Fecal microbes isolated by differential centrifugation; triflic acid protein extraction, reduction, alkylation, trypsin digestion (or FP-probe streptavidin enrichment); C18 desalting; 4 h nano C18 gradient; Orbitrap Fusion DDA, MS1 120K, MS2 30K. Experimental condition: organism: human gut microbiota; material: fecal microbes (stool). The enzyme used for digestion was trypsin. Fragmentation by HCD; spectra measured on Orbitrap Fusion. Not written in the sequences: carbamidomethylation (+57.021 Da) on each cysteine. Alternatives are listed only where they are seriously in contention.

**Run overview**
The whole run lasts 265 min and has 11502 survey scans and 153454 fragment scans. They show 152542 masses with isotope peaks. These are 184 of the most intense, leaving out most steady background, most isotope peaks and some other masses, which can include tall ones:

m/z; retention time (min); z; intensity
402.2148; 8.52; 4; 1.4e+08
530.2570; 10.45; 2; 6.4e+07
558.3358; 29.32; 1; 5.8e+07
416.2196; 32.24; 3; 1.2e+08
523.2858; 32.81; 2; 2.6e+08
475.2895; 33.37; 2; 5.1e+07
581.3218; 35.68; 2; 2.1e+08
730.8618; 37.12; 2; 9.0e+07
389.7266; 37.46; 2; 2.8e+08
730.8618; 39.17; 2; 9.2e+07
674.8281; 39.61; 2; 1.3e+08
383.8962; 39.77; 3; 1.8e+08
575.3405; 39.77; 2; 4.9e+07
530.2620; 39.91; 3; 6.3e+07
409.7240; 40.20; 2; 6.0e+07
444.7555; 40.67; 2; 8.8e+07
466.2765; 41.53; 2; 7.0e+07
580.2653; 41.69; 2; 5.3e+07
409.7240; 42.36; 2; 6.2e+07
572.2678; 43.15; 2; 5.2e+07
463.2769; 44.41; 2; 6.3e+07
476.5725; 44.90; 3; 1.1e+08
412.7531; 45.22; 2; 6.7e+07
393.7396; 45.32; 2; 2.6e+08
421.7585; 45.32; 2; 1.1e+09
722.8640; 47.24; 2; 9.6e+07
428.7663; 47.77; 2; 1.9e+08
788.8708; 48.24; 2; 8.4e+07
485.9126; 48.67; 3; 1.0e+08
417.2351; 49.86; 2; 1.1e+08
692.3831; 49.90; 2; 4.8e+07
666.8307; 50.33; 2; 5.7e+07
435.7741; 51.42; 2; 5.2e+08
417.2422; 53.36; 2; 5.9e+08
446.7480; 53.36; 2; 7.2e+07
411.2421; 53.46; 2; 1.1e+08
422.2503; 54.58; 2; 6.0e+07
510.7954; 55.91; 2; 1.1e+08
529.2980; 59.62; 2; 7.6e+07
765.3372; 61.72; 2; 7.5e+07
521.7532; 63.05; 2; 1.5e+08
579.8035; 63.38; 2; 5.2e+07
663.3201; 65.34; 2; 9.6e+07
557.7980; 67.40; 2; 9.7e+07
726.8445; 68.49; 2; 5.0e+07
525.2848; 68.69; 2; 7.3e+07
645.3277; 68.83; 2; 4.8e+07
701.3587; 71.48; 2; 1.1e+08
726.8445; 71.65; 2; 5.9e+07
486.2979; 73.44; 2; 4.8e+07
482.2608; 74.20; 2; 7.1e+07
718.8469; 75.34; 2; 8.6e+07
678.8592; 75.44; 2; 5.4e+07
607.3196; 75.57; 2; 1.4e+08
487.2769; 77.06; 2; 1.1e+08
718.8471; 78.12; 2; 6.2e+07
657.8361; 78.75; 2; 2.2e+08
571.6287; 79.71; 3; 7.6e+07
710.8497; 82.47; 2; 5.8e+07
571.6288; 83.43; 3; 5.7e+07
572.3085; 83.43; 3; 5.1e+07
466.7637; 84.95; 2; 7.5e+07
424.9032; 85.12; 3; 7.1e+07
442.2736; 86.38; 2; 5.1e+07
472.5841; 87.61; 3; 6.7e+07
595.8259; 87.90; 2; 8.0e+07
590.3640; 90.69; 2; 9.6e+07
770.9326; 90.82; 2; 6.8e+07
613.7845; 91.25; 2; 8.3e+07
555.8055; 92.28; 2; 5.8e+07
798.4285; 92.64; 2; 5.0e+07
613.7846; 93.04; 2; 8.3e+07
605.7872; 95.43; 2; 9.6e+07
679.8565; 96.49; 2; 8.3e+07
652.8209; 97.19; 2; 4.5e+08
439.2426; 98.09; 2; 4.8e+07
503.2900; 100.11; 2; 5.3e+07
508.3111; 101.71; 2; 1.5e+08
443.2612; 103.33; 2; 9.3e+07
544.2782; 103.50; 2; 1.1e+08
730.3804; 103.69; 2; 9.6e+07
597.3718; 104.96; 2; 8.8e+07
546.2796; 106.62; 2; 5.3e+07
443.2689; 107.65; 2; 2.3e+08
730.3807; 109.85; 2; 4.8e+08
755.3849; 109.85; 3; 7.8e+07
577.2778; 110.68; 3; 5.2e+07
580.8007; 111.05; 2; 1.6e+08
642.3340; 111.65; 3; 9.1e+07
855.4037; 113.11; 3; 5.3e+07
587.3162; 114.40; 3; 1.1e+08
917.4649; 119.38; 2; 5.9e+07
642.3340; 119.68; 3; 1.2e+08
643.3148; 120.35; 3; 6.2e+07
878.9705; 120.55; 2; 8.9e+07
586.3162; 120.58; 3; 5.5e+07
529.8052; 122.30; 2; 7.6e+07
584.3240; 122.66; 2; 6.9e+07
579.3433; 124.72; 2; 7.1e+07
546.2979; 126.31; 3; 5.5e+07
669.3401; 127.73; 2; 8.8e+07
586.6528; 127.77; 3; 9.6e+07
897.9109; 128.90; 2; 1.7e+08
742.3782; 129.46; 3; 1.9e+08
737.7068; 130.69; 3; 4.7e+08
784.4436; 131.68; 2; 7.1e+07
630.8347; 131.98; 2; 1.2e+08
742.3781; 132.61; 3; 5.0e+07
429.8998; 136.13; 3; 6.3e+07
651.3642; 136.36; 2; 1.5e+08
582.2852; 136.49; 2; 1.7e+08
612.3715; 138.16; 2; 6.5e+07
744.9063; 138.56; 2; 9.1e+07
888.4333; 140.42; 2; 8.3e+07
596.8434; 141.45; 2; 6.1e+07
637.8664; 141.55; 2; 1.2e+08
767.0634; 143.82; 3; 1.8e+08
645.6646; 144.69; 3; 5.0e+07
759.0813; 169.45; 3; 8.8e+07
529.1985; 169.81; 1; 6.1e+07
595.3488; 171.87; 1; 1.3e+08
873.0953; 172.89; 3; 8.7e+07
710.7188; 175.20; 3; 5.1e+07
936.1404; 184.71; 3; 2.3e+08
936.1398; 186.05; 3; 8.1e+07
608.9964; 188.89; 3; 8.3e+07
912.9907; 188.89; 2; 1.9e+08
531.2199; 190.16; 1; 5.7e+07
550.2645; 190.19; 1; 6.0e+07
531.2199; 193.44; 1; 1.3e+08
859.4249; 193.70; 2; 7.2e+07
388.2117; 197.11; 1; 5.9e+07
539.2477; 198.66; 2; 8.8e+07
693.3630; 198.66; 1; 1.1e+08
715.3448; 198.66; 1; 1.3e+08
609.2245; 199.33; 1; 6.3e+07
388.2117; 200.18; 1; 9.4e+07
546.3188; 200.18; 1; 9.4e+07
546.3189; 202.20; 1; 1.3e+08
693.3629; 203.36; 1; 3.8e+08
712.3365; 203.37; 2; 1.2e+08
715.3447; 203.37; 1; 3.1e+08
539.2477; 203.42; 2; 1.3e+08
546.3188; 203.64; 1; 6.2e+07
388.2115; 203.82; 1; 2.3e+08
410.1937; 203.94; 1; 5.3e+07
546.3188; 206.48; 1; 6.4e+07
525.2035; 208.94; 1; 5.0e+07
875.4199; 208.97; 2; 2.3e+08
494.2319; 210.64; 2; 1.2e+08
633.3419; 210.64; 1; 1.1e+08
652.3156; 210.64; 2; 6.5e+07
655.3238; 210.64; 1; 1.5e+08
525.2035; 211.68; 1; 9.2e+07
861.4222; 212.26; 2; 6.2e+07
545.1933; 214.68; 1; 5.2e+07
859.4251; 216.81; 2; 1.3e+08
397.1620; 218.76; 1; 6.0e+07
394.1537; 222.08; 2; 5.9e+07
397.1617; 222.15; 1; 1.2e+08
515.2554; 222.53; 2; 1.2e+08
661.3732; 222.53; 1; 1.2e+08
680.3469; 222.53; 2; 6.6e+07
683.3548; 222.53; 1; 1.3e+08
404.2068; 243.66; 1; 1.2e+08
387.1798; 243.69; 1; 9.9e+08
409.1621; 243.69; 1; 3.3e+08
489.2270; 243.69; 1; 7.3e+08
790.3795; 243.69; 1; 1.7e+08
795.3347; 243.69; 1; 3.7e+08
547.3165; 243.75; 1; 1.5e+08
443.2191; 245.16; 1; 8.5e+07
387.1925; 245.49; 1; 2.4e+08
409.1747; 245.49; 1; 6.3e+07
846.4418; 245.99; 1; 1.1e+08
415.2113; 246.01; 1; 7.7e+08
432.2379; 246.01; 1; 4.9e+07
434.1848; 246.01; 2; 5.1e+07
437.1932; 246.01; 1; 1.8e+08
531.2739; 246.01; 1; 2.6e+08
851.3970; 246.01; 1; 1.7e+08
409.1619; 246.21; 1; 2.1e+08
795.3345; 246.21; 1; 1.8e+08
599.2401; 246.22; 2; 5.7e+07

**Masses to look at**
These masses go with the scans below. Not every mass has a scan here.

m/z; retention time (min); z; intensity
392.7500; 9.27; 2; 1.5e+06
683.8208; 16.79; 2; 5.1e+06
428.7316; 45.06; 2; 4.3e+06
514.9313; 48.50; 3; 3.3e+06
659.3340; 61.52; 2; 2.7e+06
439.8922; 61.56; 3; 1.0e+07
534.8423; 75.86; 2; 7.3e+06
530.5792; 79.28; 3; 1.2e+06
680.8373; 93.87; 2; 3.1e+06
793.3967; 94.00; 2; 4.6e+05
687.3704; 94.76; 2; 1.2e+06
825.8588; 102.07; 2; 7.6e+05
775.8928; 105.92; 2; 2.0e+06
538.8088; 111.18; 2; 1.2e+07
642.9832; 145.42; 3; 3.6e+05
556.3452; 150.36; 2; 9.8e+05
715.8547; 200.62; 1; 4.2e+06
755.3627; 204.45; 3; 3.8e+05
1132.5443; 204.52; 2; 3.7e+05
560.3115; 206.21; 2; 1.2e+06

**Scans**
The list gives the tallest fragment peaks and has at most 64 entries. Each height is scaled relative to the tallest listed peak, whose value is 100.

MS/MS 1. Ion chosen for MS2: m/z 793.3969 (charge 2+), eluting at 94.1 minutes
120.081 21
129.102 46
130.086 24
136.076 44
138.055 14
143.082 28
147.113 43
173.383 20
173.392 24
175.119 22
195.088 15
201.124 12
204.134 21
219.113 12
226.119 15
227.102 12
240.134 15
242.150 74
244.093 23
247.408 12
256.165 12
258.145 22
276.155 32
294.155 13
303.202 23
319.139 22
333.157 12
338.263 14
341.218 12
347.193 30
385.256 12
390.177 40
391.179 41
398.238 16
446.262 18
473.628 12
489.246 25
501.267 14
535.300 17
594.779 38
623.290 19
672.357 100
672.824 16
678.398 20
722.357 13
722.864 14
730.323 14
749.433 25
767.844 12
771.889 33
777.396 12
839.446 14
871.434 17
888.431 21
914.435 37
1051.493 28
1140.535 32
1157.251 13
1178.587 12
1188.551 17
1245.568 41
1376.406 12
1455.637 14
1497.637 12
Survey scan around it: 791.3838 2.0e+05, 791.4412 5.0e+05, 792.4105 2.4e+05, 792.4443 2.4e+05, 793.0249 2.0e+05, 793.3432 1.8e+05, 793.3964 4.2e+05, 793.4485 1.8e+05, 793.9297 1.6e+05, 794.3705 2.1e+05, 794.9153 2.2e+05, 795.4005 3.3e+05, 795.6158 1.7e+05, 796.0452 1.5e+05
Putative peptide: [+43.0058]-VVVGHYTDPEVAEK
Confidence: good, 90%
Ions assigned:
129.102: y1-H2O
130.086: y1-NH3
136.076: imm(Y)
143.082: b1
147.113: y1
195.088: int. GH
227.102: int. PE
242.150: b2
256.165: int. VVG
258.145: y2-H2O
276.155: y2
294.155: int. VGH
341.218: b3
347.193: y3
398.238: b4
446.262: y4
535.300: b5
594.779: y10 2+
623.290: y11 2+
672.357: y6
672.824: y12 2+
722.357: y13 2+
722.864: y13 2+ M+1
888.431: y8
914.435: b8
1051.493: y9
1140.535: b10
1188.551: y10
1245.568: y11

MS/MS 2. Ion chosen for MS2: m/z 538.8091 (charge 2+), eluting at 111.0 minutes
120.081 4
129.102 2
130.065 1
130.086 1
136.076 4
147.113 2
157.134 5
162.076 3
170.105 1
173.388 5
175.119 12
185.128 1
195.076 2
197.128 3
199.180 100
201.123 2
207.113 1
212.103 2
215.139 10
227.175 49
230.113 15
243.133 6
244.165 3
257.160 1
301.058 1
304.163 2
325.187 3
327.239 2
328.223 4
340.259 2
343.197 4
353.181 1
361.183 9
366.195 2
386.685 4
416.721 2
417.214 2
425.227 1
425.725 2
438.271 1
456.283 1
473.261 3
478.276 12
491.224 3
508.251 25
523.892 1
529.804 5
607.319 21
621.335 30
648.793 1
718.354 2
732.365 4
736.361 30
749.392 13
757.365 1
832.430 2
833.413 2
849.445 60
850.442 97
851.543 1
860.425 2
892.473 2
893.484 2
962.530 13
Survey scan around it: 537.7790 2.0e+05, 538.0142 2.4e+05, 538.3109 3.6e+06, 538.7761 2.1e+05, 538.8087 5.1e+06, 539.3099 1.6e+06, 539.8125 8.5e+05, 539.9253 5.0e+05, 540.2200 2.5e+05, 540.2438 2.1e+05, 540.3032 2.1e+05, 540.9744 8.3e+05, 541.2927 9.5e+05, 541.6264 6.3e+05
Putative peptide: LITQLFGER
Confidence: good, 85%
Alternative assignments: LLTQLFGER [speculative, 10%]
Ions assigned, assuming the first:
120.081: imm(F)
175.119: y1
197.128: int. IT-H2O
199.180: a2
212.103: int. TQ-H2O
215.139: int. IT
227.175: b2
230.113: int. TQ
304.163: y2
325.187: int. ITQ-H2O
328.223: b3
343.197: int. ITQ
361.183: y3
366.195: y6-H2O 2+
416.721: y7-H2O 2+
417.214: y7-NH3 2+
425.725: y7 2+
438.271: b4-H2O
456.283: b4
473.261: y8-H2O 2+
491.224: y4-NH3
508.251: y4
529.804: precursor-H2O 2+
621.335: y5
732.365: y6-NH3
749.392: y6
832.430: y7-H2O
833.413: y7-NH3
850.442: y7

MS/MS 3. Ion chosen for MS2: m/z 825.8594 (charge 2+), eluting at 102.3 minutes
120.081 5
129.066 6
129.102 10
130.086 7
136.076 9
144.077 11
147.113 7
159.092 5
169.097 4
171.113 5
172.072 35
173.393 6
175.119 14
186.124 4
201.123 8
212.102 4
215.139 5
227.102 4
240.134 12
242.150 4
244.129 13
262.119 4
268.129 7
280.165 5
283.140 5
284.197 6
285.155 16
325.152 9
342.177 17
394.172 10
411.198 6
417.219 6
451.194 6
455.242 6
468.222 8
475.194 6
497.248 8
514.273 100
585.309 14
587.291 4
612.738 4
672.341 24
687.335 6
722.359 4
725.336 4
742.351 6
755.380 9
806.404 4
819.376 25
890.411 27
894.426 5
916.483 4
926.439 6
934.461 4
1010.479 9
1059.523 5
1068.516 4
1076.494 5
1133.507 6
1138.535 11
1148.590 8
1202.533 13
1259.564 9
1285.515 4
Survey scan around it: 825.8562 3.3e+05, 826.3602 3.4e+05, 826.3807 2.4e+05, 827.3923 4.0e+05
Putative peptide: no confident match

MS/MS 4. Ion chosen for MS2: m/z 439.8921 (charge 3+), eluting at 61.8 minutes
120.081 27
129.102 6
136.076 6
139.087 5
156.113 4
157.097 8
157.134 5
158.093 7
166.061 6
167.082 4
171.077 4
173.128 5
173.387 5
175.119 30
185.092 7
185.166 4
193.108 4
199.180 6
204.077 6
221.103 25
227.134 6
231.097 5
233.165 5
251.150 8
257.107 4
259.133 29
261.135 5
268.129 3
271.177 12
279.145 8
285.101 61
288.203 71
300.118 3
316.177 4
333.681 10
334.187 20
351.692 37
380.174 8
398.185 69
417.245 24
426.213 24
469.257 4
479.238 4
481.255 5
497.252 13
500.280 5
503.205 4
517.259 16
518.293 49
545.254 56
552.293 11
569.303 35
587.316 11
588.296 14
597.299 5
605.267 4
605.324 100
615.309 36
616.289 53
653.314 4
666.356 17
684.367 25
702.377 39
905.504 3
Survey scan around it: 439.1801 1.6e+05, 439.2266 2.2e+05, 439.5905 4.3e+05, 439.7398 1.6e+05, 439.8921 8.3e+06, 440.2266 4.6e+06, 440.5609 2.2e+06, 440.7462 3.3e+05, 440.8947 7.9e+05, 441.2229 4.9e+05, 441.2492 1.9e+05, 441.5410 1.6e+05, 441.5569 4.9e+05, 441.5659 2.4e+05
Putative peptide: M[+15.9949]HLFAPSTELR
Confidence: firm, 99%
Ions assigned:
120.081: imm(F)
157.097: int. PS-CO
158.093: y1-NH3
167.082: int. PS-H2O
175.119: y1
185.092: int. PS
221.103: b2-CH4SO
231.097: int. TE
251.150: int. HL
257.107: a2
271.177: y2-NH3
285.101: b2
288.203: y2
334.187: b3-CH4SO
351.692: y6 2+
380.174: b3-H2O
398.185: b3
417.245: y3
469.257: int. HLFA
481.255: b4-CH4SO
500.280: y4-H2O
517.259: a4
518.293: y4
545.254: b4
552.293: b5-CH4SO
587.316: y5-H2O
588.296: y5-NH3
605.324: y5
616.289: b5
684.367: y6-H2O
702.377: y6

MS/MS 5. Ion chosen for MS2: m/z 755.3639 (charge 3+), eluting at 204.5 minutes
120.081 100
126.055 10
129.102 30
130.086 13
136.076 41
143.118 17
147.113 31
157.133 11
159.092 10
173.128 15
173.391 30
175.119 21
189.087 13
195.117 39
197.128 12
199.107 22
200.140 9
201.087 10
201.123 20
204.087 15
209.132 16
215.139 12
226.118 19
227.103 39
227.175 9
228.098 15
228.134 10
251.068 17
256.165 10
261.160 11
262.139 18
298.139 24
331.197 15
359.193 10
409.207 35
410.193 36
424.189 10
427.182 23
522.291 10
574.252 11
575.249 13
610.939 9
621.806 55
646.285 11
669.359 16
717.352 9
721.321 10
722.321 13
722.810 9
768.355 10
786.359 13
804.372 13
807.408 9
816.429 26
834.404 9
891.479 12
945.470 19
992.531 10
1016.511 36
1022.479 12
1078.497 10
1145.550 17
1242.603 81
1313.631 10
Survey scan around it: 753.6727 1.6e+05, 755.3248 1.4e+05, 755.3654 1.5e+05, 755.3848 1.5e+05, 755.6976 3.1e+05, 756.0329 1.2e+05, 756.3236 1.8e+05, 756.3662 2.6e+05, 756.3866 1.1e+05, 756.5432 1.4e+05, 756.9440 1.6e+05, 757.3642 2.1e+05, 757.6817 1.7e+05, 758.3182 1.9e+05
Putative peptide: STGIADTASFAPEAEFFIFDK
Confidence: firm, 99%
Ions assigned:
120.081: imm(F)
129.102: y1-H2O
130.086: y1-NH3
147.113: y1
189.087: b2
199.107: int. PE-CO
201.087: int. EA
227.103: int. PE
228.098: b3-H2O
261.160: int. FI
262.139: y2
298.139: int. APE
331.197: a4
359.193: b4
409.207: y3
424.189: int. EFF
427.182: int. PEAE
522.291: y4
574.252: int. PEAEF
621.806: y10 2+
669.359: y5
721.321: int. PEAEFF
786.359: b9-H2O
804.372: b9
816.429: y6
945.470: y7
1016.511: y8
1022.479: b11
1145.550: y9
1242.603: y10
1313.631: y11

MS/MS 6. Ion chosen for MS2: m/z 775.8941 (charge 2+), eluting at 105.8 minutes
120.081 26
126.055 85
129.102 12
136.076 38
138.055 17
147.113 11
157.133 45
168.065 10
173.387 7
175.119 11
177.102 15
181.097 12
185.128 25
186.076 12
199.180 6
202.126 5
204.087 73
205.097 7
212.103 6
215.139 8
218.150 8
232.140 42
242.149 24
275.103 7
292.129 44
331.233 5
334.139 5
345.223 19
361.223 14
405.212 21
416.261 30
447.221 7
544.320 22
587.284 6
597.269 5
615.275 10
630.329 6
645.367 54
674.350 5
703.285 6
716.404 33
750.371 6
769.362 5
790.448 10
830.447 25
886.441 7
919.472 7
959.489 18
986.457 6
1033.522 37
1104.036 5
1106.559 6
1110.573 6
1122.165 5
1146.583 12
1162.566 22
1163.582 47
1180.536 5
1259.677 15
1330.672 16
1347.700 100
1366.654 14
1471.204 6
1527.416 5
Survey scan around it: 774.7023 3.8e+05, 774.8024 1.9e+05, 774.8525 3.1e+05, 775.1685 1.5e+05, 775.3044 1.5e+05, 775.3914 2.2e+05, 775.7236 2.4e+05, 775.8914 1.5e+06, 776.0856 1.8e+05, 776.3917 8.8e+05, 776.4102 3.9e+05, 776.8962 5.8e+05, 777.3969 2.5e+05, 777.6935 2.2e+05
Putative peptide: ALGFEN[+203.0794]ATQALGR
Confidence: good, 85%
Ions assigned:
120.081: imm(F)
157.133: a2
175.119: y1
185.128: b2
232.140: y2
242.149: b3
334.139: int. GFE
345.223: y3
416.261: y4
447.221: int. LGFE
544.320: y5
645.367: y6
716.404: y7
1033.522: y8
1162.566: y9
1366.654: y11

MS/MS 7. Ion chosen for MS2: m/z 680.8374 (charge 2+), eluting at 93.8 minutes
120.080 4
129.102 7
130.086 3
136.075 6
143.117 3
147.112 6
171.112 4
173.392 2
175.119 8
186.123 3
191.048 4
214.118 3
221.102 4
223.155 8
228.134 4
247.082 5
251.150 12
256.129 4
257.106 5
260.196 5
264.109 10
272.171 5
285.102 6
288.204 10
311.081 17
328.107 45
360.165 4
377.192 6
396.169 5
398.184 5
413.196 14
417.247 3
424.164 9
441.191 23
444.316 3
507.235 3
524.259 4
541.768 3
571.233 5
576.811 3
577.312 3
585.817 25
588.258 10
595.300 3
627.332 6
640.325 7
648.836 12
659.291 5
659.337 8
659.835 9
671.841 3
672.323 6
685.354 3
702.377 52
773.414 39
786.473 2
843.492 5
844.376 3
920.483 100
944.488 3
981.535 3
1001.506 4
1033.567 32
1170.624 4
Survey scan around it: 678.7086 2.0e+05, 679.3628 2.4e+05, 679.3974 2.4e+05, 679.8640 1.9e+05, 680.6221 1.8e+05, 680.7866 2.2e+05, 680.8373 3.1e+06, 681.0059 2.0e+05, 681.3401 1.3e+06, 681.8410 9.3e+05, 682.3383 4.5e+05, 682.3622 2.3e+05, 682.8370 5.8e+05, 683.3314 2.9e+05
Compared with scan 4, this peptide measures about 43.01 Da heavier. The peaks in common include scan 4's y1, y2, y3 and y6. Moved by the same mass: scan 4's b2 to 328.107, b3 to 441.191, b4 to 588.258, b5 to 659.291.
Putative peptide: [+43.0058]-M[+15.9949]HLFAPSTELR
Confidence: good, 90%
Ions assigned:
120.080: imm(F)
175.119: y1
191.048: b1
223.155: int. HL-CO
251.150: int. HL
256.129: int. APS
264.109: b2-CH4SO
288.204: y2
328.107: b2
377.192: b3-CH4SO
413.196: a3
417.247: y3
441.191: b3
524.259: b4-CH4SO
576.811: y10-H2O 2+
577.312: y10-H2O 2+ M+1
585.817: y10 2+
588.258: b4
595.300: b5-CH4SO
648.836: precursor-CH4SO 2+
659.291: b5
672.323: precursor-NH3 2+
685.354: y6-NH3
702.377: y6
773.414: y7
920.483: y8
1033.567: y9
1170.624: y10

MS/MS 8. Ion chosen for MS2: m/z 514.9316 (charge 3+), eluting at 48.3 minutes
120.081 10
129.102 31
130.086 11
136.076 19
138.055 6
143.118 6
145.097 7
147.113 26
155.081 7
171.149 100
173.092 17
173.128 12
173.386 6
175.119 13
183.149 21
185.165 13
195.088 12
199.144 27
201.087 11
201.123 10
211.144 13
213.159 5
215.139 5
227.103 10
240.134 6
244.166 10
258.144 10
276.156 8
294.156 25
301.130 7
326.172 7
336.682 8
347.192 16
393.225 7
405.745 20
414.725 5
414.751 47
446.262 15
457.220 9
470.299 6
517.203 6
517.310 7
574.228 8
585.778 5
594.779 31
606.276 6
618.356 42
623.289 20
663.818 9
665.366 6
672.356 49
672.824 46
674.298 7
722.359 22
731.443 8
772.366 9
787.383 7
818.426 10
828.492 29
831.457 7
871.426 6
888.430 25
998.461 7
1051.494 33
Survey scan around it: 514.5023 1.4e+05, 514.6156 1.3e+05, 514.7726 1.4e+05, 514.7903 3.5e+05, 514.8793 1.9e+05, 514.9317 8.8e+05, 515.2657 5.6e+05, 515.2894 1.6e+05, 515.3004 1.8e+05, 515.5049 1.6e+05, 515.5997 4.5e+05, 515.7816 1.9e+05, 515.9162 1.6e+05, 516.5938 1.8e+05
Compared with scan 1, the neutral mass is about 43.01 Da lighter. Shared peaks include that scan's y4, y6, y8, y9, y10 2+, y11 2+, y12 2+ and y13 2+. Moved by the same mass: that scan's b2 to 199.144, b8 to 871.426.
Putative peptide: VVVGHYTDPEVAEK
Confidence: firm, 99%
Ions assigned:
129.102: y1-H2O
130.086: y1-NH3
136.076: imm(Y)
147.113: y1
171.149: a2
173.092: int. AE-CO
195.088: int. GH
199.144: b2
201.087: int. AE
227.103: int. PE
258.144: y2-H2O
276.156: y2
294.156: int. VGH
301.130: int. HY
326.172: int. PEV
336.682: y6 2+
347.192: y3
393.225: int. VVGH
446.262: y4
457.220: int. VGHY
517.203: int. HYTD
585.778: y10-H2O 2+
594.779: y10 2+
623.289: y11 2+
663.818: y12-H2O 2+
672.356: y6
672.824: y12 2+
722.359: y13 2+
787.383: y7
871.426: b8
888.430: y8
1051.494: y9

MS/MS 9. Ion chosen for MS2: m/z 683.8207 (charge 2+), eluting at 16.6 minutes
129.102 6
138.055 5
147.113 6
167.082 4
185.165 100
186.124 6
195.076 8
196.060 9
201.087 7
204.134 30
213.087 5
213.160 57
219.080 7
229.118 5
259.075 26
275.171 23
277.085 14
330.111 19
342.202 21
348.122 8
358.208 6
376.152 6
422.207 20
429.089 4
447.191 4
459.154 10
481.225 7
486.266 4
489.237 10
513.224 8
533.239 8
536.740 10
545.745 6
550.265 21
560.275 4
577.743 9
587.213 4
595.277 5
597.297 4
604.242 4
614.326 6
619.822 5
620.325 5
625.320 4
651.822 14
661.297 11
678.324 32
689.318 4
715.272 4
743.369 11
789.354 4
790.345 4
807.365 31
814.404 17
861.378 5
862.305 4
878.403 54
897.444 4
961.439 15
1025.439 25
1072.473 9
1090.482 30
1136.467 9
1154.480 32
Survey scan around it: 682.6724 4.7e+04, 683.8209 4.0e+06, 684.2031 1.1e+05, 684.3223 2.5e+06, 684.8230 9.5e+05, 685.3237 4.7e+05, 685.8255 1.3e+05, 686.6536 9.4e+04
Putative peptide: LVEM[+15.9949]AEQQM[+15.9949]AGK
Confidence: firm, 99%
Ions assigned:
129.102: y1-H2O
147.113: y1
185.165: a2
186.124: y2-H2O
201.087: int. AE
204.134: y2
213.160: b2
219.080: int. M[+15.9949]A
229.118: int. VE
259.075: int. EM[+15.9949]-H2O
275.171: y3
277.085: int. EM[+15.9949]
330.111: int. EM[+15.9949]A-H2O
342.202: b3
348.122: int. EM[+15.9949]A
358.208: y4-CH4SO
376.152: int. VEM[+15.9949]
422.207: y4
447.191: int. VEM[+15.9949]A
481.225: y9-CH4SO 2+
486.266: y5-CH4SO
489.237: b4
513.224: y9 2+
533.239: y5-NH3
545.745: y10-CH4SO 2+
550.265: y5
560.275: b5
577.743: y10 2+
614.326: y6-CH4SO
625.320: b6-CH4SO
651.822: precursor-CH4SO 2+
661.297: y6-NH3
678.324: y6
689.318: b6
743.369: y7-CH4SO
789.354: y7-H2O
790.345: y7-NH3
807.365: y7
814.404: y8-CH4SO
861.378: y8-NH3
878.403: y8
961.439: y9-CH4SO
1025.439: y9
1090.482: y10-CH4SO
1136.467: y10-H2O
1154.480: y10

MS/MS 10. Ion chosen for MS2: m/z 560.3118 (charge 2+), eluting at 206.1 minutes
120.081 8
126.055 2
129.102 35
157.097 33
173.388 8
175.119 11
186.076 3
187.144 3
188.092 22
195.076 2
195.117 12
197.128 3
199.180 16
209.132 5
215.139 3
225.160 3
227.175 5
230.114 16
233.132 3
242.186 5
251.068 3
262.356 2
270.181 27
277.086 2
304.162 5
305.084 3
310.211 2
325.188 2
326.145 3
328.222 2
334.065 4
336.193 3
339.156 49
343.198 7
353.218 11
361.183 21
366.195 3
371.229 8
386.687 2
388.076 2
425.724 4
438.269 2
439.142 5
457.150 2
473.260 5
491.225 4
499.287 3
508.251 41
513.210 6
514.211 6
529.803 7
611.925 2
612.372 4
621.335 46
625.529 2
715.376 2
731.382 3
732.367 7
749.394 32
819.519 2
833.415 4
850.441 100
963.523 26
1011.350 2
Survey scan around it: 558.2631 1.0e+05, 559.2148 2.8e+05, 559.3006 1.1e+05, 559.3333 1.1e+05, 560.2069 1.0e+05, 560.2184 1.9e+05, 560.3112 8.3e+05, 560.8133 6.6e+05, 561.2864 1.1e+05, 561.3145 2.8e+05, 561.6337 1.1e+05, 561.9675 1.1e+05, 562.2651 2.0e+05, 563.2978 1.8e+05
Relative to scan 2, the neutral mass is about 43.01 Da heavier. Recurring here: that scan's y1, y2, y3, y4, y5, y6, y7 and y7 2+. Shifted by that mass: scan 2's b2 to 270.181, b3 to 371.229, b4 to 499.287.
Putative peptide: [+43.0058]-LITQLFGER
Confidence: fair, 80%
Alternative assignments: [+43.0058]-LLTQLFGER [speculative, 10%]
Ions assigned, assuming the first:
120.081: imm(F)
129.102: a1
157.097: b1
175.119: y1
187.144: int. IT-CO
197.128: int. IT-H2O
215.139: int. IT
230.114: int. TQ
242.186: a2
270.181: b2
304.162: y2
325.188: int. ITQ-H2O
343.198: int. ITQ
353.218: b3-H2O
361.183: y3
366.195: y6-H2O 2+
371.229: b3
425.724: y7 2+
473.260: y8-H2O 2+
491.225: y4-NH3
499.287: b4
508.251: y4
612.372: b5
621.335: y5
731.382: y6-H2O
732.367: y6-NH3
749.394: y6
833.415: y7-NH3
850.441: y7
963.523: y8

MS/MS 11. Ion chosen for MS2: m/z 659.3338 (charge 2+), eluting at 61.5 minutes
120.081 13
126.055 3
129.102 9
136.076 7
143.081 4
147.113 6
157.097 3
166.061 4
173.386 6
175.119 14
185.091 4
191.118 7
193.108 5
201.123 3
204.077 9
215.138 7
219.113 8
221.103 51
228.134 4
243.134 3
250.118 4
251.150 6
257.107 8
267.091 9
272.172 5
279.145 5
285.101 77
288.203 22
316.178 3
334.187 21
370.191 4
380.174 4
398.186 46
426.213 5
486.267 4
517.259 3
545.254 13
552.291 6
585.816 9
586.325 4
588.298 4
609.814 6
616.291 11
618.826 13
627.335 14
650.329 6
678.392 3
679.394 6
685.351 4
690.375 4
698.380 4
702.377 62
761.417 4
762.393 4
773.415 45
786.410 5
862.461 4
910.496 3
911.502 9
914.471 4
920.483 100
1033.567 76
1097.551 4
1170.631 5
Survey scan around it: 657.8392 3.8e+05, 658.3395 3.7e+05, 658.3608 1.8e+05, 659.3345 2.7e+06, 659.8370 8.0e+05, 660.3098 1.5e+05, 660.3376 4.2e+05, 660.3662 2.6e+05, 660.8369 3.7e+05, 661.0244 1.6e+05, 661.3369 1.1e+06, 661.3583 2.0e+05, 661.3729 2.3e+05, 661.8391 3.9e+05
Same neutral mass as scan 4, at another charge and at about the same time. Shared peaks include that scan's b2, b3, b4, b5, y1, y2 and y6.
Putative peptide: M[+15.9949]HLFAPSTELR
Confidence: firm, 99%
Ions assigned:
120.081: imm(F)
157.097: int. PS-CO
175.119: y1
185.091: int. PS
191.118: int. FA-CO
215.138: int. EL-CO
219.113: int. FA
221.103: b2-CH4SO
243.134: int. EL
251.150: int. HL
257.107: a2
267.091: b2-H2O
285.101: b2
288.203: y2
334.187: b3-CH4SO
370.191: a3
380.174: b3-H2O
398.186: b3
517.259: a4
545.254: b4
552.291: b5-CH4SO
585.816: y10 2+
588.298: y5-NH3
616.291: b5
627.335: precursor-CH4SO 2+
650.329: precursor-H2O 2+
685.351: y6-NH3
702.377: y6
773.415: y7
920.483: y8
1033.567: y9
1170.631: y10

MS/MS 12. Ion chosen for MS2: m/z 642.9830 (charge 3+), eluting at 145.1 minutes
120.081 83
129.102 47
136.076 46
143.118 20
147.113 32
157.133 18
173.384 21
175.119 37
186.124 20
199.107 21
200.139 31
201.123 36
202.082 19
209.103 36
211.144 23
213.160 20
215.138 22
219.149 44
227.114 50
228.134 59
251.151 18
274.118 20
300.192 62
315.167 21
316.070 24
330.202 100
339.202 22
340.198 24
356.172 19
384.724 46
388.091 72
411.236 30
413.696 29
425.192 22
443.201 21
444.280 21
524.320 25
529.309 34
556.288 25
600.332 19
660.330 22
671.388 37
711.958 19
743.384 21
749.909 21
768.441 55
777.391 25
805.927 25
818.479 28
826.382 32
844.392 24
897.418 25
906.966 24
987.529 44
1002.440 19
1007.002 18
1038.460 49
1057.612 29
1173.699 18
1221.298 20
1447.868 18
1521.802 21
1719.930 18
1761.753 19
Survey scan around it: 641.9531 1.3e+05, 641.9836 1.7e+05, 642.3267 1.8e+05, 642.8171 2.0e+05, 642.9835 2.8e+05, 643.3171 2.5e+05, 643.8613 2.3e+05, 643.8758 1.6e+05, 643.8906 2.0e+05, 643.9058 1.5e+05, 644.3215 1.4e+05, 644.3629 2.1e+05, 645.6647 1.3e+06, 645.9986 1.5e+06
Putative peptide: AHFSISNSAEDPFIAIHA
Confidence: firm, 99%
Ions assigned:
120.081: imm(F)
209.103: b2
227.114: y2
315.167: int. ISN
340.198: y3
356.172: b3
384.724: y7 2+
411.236: y4
413.696: b8-H2O 2+
425.192: b4-H2O
443.201: b4
524.320: y5
556.288: b5
671.388: y6
768.441: y7
777.391: y15-H2O 2+
826.382: b8-H2O
844.392: b8
897.418: b9-H2O

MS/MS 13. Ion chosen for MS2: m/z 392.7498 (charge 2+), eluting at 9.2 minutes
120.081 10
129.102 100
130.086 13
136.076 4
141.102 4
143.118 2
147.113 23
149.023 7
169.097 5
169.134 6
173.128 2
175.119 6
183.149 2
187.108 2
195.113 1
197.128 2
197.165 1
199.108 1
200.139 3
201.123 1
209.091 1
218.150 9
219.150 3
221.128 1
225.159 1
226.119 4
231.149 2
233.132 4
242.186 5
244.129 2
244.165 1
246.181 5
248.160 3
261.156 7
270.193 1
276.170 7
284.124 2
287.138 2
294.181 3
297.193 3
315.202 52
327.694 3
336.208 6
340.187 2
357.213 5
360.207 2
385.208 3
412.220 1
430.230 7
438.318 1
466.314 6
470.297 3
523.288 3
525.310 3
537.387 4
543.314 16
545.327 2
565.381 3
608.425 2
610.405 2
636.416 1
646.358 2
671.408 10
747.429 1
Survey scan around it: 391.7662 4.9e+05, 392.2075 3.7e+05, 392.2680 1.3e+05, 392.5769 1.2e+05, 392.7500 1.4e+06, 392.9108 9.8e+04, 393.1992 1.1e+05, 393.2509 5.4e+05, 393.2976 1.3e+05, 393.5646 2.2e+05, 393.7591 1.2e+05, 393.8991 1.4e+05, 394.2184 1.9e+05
Putative peptide: IKIDPAK
Confidence: good, 90%
Ions assigned:
129.102: y1-H2O
130.086: y1-NH3
147.113: y1
200.139: y2-H2O
201.123: y2-NH3
218.150: y2
225.159: b2-NH3
242.186: b2
284.124: int. DPA
297.193: y3-H2O
315.202: y3
327.694: y6-NH3 2+
336.208: y6 2+
357.213: int. KID
412.220: y4-H2O
430.230: y4
470.297: b4
543.314: y5
671.408: y6

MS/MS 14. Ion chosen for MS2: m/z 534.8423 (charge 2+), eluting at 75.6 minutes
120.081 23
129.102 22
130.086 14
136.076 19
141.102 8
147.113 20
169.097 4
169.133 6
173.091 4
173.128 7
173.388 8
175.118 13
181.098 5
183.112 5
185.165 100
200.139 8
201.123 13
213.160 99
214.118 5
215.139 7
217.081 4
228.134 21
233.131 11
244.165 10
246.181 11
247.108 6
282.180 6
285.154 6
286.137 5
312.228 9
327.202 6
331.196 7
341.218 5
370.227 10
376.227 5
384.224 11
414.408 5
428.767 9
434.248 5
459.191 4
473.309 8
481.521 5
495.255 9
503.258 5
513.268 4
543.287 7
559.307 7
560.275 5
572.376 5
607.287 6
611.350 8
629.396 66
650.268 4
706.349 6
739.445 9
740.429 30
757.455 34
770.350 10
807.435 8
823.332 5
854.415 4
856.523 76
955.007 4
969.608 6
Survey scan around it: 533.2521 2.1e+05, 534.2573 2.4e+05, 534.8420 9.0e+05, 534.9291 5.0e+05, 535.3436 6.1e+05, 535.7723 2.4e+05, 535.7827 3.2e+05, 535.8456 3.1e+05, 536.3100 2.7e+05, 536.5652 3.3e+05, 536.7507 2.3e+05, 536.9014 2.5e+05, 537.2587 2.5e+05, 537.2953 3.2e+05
Putative peptide: VLVQGVNIVK
Confidence: firm, 99%
Ions assigned:
129.102: y1-H2O
130.086: y1-NH3
147.113: y1
185.165: a2
200.139: int. VQ-CO
213.160: b2
214.118: int. VN
228.134: int. VQ
246.181: y2
285.154: int. VQG
312.228: b3
327.202: int. VNI
341.218: int. LVQ
384.224: int. VQGV
428.767: y8 2+
473.309: y4
572.376: y5
629.396: y6
740.429: y7-NH3
757.455: y7
856.523: y8
969.608: y9

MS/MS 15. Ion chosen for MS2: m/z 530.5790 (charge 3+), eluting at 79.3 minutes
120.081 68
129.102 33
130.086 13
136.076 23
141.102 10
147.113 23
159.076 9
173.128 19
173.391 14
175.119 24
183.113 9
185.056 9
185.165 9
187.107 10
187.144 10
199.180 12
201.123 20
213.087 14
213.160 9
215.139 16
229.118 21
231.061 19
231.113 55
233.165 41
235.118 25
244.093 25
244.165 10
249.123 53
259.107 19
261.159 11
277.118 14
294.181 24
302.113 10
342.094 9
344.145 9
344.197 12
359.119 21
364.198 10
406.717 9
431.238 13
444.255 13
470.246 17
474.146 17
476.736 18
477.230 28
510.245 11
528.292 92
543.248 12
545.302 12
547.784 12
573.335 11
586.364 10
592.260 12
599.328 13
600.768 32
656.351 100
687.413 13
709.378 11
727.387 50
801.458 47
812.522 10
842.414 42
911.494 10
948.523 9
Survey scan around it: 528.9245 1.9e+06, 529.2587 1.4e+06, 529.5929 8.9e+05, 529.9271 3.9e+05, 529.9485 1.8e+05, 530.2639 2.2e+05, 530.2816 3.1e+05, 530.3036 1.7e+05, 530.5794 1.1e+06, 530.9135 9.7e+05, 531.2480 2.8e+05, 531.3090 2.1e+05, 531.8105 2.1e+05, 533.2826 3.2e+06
Putative peptide: EFIDDQDAGAPHFK
Confidence: firm, 99%
Ions assigned:
120.081: imm(F)
129.102: y1-H2O
130.086: y1-NH3
147.113: y1
201.123: int. ID-CO
229.118: int. ID
231.061: int. DD
233.165: int. FI-CO
235.118: int. PH
244.093: int. DQ
249.123: a2
259.107: b2-H2O
261.159: int. FI
277.118: b2
294.181: y2
344.145: int. IDD
359.119: int. DDQ
364.198: y7 2+
431.238: y3
474.146: int. DDQD
476.736: y9-H2O 2+
477.230: y9-NH3 2+
528.292: y4
543.248: y10 2+
592.260: y11-NH3 2+
599.328: y5
600.768: y11 2+
656.351: y6
727.387: y7
842.414: y8

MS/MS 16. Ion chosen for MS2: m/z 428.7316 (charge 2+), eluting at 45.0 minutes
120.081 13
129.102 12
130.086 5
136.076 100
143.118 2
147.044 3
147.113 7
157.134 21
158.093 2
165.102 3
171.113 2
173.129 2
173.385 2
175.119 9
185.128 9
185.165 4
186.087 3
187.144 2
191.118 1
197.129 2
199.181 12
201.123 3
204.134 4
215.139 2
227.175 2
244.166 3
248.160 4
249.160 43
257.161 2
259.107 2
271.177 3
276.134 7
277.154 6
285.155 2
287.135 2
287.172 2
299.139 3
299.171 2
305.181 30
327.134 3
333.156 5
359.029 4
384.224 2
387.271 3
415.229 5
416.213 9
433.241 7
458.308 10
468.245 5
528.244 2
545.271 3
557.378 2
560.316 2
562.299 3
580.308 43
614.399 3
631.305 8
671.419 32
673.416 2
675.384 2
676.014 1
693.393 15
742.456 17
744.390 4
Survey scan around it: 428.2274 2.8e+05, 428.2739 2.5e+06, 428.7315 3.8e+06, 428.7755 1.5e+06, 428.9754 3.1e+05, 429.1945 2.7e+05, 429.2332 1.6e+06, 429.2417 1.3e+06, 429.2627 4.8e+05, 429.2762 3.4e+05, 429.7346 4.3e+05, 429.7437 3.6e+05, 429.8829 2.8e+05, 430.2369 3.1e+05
Putative peptide: YLFQGTK
Confidence: firm, 99%
Ions assigned:
120.081: imm(F)
129.102: y1-H2O
130.086: y1-NH3
136.076: imm(Y)
147.113: y1
158.093: int. QG-CO
186.087: int. QG
248.160: y2
249.160: a2
276.134: int. FQ
277.154: b2
287.135: int. QGT
287.172: y3-H2O
305.181: y3
333.156: int. FQG
415.229: y4-H2O
416.213: y4-NH3
433.241: y4
562.299: y5-H2O
580.308: y5
675.384: y6-H2O
693.393: y6
Likely co-fragmented peptide: LAGGVAVIR (2+), giving y1 175.119, b2 185.128, b4 299.171, y3 387.271, y4 458.308, y5 557.378, y6 614.399, y7 671.419, y8 742.456

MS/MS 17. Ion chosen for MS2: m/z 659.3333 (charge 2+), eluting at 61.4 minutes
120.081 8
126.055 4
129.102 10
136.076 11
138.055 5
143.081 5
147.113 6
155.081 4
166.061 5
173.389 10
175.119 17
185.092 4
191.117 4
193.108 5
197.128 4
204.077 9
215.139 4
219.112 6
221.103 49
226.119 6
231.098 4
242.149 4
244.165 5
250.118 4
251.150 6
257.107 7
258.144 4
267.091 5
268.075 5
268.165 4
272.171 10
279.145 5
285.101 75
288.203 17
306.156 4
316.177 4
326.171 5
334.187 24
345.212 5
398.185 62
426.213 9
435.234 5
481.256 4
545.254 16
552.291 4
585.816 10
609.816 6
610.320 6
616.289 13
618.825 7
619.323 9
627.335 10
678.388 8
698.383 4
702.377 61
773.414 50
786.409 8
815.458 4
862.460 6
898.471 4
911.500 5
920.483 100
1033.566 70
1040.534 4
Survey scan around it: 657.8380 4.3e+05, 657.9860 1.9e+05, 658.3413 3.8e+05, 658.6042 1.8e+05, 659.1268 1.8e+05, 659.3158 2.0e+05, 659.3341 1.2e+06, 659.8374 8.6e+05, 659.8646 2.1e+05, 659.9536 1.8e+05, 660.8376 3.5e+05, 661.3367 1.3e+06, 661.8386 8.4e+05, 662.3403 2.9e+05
Same precursor as scan 11 and at about the same time. Recurring here: that scan's b5, y1, y2, y6, y7, y8, y9 and y10 2+.
Putative peptide: M[+15.9949]HLFAPSTELR
Confidence: firm, 99%
Ions assigned:
120.081: imm(F)
175.119: y1
185.092: int. PS
191.117: int. FA-CO
219.112: int. FA
221.103: b2-CH4SO
231.098: int. TE
251.150: int. HL
257.107: a2
267.091: b2-H2O
285.101: b2
288.203: y2
334.187: b3-CH4SO
398.185: b3
481.256: b4-CH4SO
545.254: b4
552.291: b5-CH4SO
585.816: y10 2+
616.289: b5
627.335: precursor-CH4SO 2+
702.377: y6
773.414: y7
920.483: y8
1033.566: y9

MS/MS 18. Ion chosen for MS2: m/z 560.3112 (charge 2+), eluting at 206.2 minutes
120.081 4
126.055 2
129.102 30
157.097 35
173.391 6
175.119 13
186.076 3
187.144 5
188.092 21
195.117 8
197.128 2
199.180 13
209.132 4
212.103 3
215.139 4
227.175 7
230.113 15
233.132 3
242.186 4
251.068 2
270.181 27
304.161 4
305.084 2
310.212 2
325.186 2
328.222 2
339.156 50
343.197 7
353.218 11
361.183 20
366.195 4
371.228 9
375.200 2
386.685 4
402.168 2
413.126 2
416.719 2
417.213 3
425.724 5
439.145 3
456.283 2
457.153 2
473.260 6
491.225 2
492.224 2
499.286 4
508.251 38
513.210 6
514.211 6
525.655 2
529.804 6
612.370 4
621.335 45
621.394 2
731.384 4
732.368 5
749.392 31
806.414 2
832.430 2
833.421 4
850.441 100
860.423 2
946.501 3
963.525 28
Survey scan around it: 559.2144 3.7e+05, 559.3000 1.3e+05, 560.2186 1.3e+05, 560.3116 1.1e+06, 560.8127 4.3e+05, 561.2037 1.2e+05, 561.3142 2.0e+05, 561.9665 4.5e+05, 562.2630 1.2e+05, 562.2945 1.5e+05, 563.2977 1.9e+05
Compared with scan 2, the neutral mass is about 43.00 Da heavier. Recurring here: that scan's y1, y2, y3, y4, y5, y6, y7 and y7 2+. Moved by the same mass: scan 2's b2 to 270.181, b3 to 371.228, b4 to 499.286.
Putative peptide: [+43.0058]-LITQLFGER
Confidence: fair, 80%
Alternative assignments: [+43.0058]-LLTQLFGER [speculative, 10%]
Ions assigned, assuming the first:
120.081: imm(F)
129.102: a1
157.097: b1
175.119: y1
187.144: int. IT-CO
197.128: int. IT-H2O
212.103: int. TQ-H2O
215.139: int. IT
230.113: int. TQ
242.186: a2
270.181: b2
304.161: y2
325.186: int. ITQ-H2O
343.197: int. ITQ
353.218: b3-H2O
361.183: y3
366.195: y6-H2O 2+
371.228: b3
375.200: y6 2+
416.719: y7-H2O 2+
417.213: y7-NH3 2+
425.724: y7 2+
456.283: int. ITQL
473.260: y8-H2O 2+
491.225: y4-NH3
499.286: b4
508.251: y4
612.370: b5
621.335: y5
731.384: y6-H2O
732.368: y6-NH3
749.392: y6
832.430: y7-H2O
833.421: y7-NH3
850.441: y7
946.501: y8-NH3
963.525: y8

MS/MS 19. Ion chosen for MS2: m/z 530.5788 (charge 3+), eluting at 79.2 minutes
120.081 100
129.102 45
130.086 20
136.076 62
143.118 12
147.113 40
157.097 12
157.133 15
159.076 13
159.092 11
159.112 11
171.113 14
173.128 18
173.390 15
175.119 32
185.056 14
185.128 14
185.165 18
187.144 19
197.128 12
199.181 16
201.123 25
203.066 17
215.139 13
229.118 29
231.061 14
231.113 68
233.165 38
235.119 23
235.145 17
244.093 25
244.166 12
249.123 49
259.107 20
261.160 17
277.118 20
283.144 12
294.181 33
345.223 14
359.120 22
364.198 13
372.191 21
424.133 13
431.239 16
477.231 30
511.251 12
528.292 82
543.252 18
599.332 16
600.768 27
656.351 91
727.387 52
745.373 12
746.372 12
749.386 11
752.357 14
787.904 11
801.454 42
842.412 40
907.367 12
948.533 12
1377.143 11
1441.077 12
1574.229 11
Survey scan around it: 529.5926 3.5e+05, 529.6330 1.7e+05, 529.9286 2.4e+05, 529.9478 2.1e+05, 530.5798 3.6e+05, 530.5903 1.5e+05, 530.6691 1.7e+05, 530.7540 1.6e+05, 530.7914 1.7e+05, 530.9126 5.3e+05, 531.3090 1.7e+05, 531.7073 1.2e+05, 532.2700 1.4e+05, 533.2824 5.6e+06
Same precursor as scan 15 and at about the same time. Shared peaks include that scan's y4, y5, y6, y7, y7 2+, y8, y10 2+ and y11 2+.
Putative peptide: EFIDDQDAGAPHFK
Confidence: firm, 99%
Ions assigned:
120.081: imm(F)
129.102: y1-H2O
130.086: y1-NH3
147.113: y1
201.123: int. ID-CO
203.066: int. DD-CO
229.118: int. ID
231.061: int. DD
233.165: int. FI-CO
235.119: int. PH
244.093: int. DQ
249.123: a2
259.107: b2-H2O
261.160: int. FI
277.118: b2
294.181: y2
359.120: int. DDQ
364.198: y7 2+
372.191: b3-H2O
431.239: y3
477.231: y9-NH3 2+
528.292: y4
543.252: y10 2+
599.332: y5
600.768: y11 2+
656.351: y6
727.387: y7
842.412: y8

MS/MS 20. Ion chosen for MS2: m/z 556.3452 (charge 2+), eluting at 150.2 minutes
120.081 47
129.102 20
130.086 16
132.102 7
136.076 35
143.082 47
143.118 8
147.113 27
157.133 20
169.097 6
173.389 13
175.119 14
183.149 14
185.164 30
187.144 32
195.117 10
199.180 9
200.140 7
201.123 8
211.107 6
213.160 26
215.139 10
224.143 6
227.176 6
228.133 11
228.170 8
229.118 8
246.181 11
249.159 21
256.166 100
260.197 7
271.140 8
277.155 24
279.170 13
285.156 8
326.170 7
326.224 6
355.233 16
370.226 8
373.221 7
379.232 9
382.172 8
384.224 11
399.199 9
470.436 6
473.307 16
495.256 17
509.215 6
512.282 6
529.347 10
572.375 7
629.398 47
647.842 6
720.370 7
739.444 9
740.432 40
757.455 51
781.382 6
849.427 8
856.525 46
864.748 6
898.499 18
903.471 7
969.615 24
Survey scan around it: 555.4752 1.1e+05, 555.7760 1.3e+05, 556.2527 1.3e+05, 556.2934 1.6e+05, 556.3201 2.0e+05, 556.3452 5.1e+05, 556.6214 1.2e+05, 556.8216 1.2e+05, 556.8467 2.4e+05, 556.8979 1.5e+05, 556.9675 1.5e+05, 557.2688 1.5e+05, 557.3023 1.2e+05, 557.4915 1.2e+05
Relative to scan 14, the neutral mass is about 43.01 Da heavier. The peaks in common include that scan's y1, y2, y4, y5, y6, y7, y8 and y9. Moved by the same mass: that scan's b2 to 256.166, b3 to 355.233.
Putative peptide: [+43.0058]-VLVQGVNIVK
Confidence: good, 90%
Ions assigned:
129.102: y1-H2O
130.086: y1-NH3
143.082: b1
147.113: y1
185.164: int. LV-CO
200.140: int. VQ-CO
213.160: int. LV
228.133: int. VQ
228.170: a2
246.181: y2
256.166: b2
271.140: int. GVN
285.156: int. VQG
355.233: b3
379.232: y7 2+
384.224: int. VQGV
399.199: int. QGVN
473.307: y4
572.375: y5
629.398: y6
740.432: y7-NH3
757.455: y7
856.525: y8
969.615: y9

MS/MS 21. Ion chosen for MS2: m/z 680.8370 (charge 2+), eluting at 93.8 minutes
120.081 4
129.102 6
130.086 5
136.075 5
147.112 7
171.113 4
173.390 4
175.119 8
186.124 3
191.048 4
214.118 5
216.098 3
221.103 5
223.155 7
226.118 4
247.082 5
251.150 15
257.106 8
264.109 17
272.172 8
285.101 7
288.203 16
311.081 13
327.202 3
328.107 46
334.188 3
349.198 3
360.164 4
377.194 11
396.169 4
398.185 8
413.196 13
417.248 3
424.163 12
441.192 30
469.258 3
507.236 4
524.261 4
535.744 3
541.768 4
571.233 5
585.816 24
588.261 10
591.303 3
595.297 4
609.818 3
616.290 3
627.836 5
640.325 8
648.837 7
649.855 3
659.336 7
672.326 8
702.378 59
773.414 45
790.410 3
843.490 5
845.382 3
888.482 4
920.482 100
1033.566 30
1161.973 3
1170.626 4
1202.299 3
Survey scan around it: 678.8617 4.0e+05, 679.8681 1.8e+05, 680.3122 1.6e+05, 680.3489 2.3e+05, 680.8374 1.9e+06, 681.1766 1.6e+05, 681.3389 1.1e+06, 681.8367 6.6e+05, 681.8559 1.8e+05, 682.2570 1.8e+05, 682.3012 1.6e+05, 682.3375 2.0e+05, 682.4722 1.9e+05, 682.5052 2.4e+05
Same precursor as scan 7 and at about the same time. Shared peaks include that scan's y2, y3, y6, y7, y8, y9, y10 and y10 2+.
Putative peptide: [+43.0058]-M[+15.9949]HLFAPSTELR
Confidence: good, 90%
Ions assigned:
120.081: imm(F)
175.119: y1
191.048: b1
223.155: int. HL-CO
251.150: int. HL
264.109: b2-CH4SO
288.203: y2
328.107: b2
377.194: b3-CH4SO
413.196: a3
417.248: y3
441.192: b3
469.258: int. HLFA
524.261: b4-CH4SO
585.816: y10 2+
588.261: b4
595.297: b5-CH4SO
648.837: precursor-CH4SO 2+
672.326: precursor-NH3 2+
702.378: y6
773.414: y7
920.482: y8
1033.566: y9
1170.626: y10

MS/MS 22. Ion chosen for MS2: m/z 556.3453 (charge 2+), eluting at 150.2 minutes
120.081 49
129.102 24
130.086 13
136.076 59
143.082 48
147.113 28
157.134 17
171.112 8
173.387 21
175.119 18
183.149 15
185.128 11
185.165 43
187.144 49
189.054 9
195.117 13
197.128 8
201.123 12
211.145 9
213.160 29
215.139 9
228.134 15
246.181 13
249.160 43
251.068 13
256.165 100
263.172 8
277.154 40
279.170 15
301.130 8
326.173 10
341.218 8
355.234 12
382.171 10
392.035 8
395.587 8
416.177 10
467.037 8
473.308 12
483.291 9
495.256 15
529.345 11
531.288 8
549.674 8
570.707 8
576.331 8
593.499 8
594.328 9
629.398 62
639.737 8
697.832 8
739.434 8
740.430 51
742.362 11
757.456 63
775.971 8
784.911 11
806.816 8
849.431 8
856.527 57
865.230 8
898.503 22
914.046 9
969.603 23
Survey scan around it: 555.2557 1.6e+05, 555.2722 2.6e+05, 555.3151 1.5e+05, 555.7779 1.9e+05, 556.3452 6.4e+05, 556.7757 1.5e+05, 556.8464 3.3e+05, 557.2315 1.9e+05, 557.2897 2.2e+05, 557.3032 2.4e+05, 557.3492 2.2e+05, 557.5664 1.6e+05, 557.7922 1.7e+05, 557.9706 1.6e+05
The same precursor as scan 20 and at about the same time. The peaks in common include scan 20's b3, y1, y2, y4, y6, y7, y8 and y9.
Putative peptide: [+43.0058]-VLVQGVNIVK
Confidence: good, 90%
Ions assigned:
129.102: y1-H2O
130.086: y1-NH3
143.082: b1
147.113: y1
246.181: y2
256.165: b2
341.218: int. LVQ
355.234: b3
473.308: y4
483.291: b4
629.398: y6
740.430: y7-NH3
757.456: y7
856.527: y8
969.603: y9

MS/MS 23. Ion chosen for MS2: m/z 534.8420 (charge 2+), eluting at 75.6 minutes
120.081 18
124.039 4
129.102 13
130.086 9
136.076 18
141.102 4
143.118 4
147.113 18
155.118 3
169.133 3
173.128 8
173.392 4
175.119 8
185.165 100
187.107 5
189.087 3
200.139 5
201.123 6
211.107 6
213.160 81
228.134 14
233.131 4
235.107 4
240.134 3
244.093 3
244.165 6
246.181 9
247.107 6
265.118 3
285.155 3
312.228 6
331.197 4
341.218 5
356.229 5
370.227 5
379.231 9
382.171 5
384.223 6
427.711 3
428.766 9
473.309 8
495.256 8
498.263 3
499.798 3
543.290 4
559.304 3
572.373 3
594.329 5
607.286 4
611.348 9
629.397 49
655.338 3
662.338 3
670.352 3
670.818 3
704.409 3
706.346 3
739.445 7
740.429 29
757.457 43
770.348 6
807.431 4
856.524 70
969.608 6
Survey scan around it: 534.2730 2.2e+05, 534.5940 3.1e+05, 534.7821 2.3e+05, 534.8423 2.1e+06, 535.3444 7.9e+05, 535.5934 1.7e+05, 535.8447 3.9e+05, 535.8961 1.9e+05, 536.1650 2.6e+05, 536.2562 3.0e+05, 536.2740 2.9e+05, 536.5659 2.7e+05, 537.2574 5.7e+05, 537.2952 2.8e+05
The same precursor as scan 14 and at about the same time. Shared peaks include scan 14's y2, y4, y5, y6, y7, y8, y8 2+ and y9.
Putative peptide: VLVQGVNIVK
Confidence: firm, 99%
Ions assigned:
129.102: y1-H2O
130.086: y1-NH3
147.113: y1
185.165: a2
200.139: int. VQ-CO
213.160: b2
228.134: int. VQ
246.181: y2
285.155: int. VQG
312.228: b3
341.218: int. LVQ
379.231: y7 2+
384.223: int. VQGV
428.766: y8 2+
473.309: y4
572.373: y5
629.397: y6
740.429: y7-NH3
757.457: y7
856.524: y8
969.608: y9

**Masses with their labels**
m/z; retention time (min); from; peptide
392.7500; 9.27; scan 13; IKIDPAK
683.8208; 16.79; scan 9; LVEM[+15.9949]AEQQM[+15.9949]AGK
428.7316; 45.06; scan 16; YLFQGTK
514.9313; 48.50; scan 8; VVVGHYTDPEVAEK
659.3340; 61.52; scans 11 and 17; M[+15.9949]HLFAPSTELR
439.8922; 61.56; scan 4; M[+15.9949]HLFAPSTELR
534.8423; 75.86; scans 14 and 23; VLVQGVNIVK
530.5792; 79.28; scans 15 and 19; EFIDDQDAGAPHFK
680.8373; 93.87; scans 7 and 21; [+43.0058]-M[+15.9949]HLFAPSTELR
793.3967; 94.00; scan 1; [+43.0058]-VVVGHYTDPEVAEK
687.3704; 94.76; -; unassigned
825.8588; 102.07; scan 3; unassigned
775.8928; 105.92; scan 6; ALGFEN[+203.0794]ATQALGR
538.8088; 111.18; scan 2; LITQLFGER
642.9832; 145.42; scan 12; AHFSISNSAEDPFIAIHA
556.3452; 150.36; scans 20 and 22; [+43.0058]-VLVQGVNIVK
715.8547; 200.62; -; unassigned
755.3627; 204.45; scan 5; STGIADTASFAPEAEFFIFDK
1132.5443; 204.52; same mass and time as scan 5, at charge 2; STGIADTASFAPEAEFFIFDK
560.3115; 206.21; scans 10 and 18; [+43.0058]-LITQLFGER (I or L uncertain)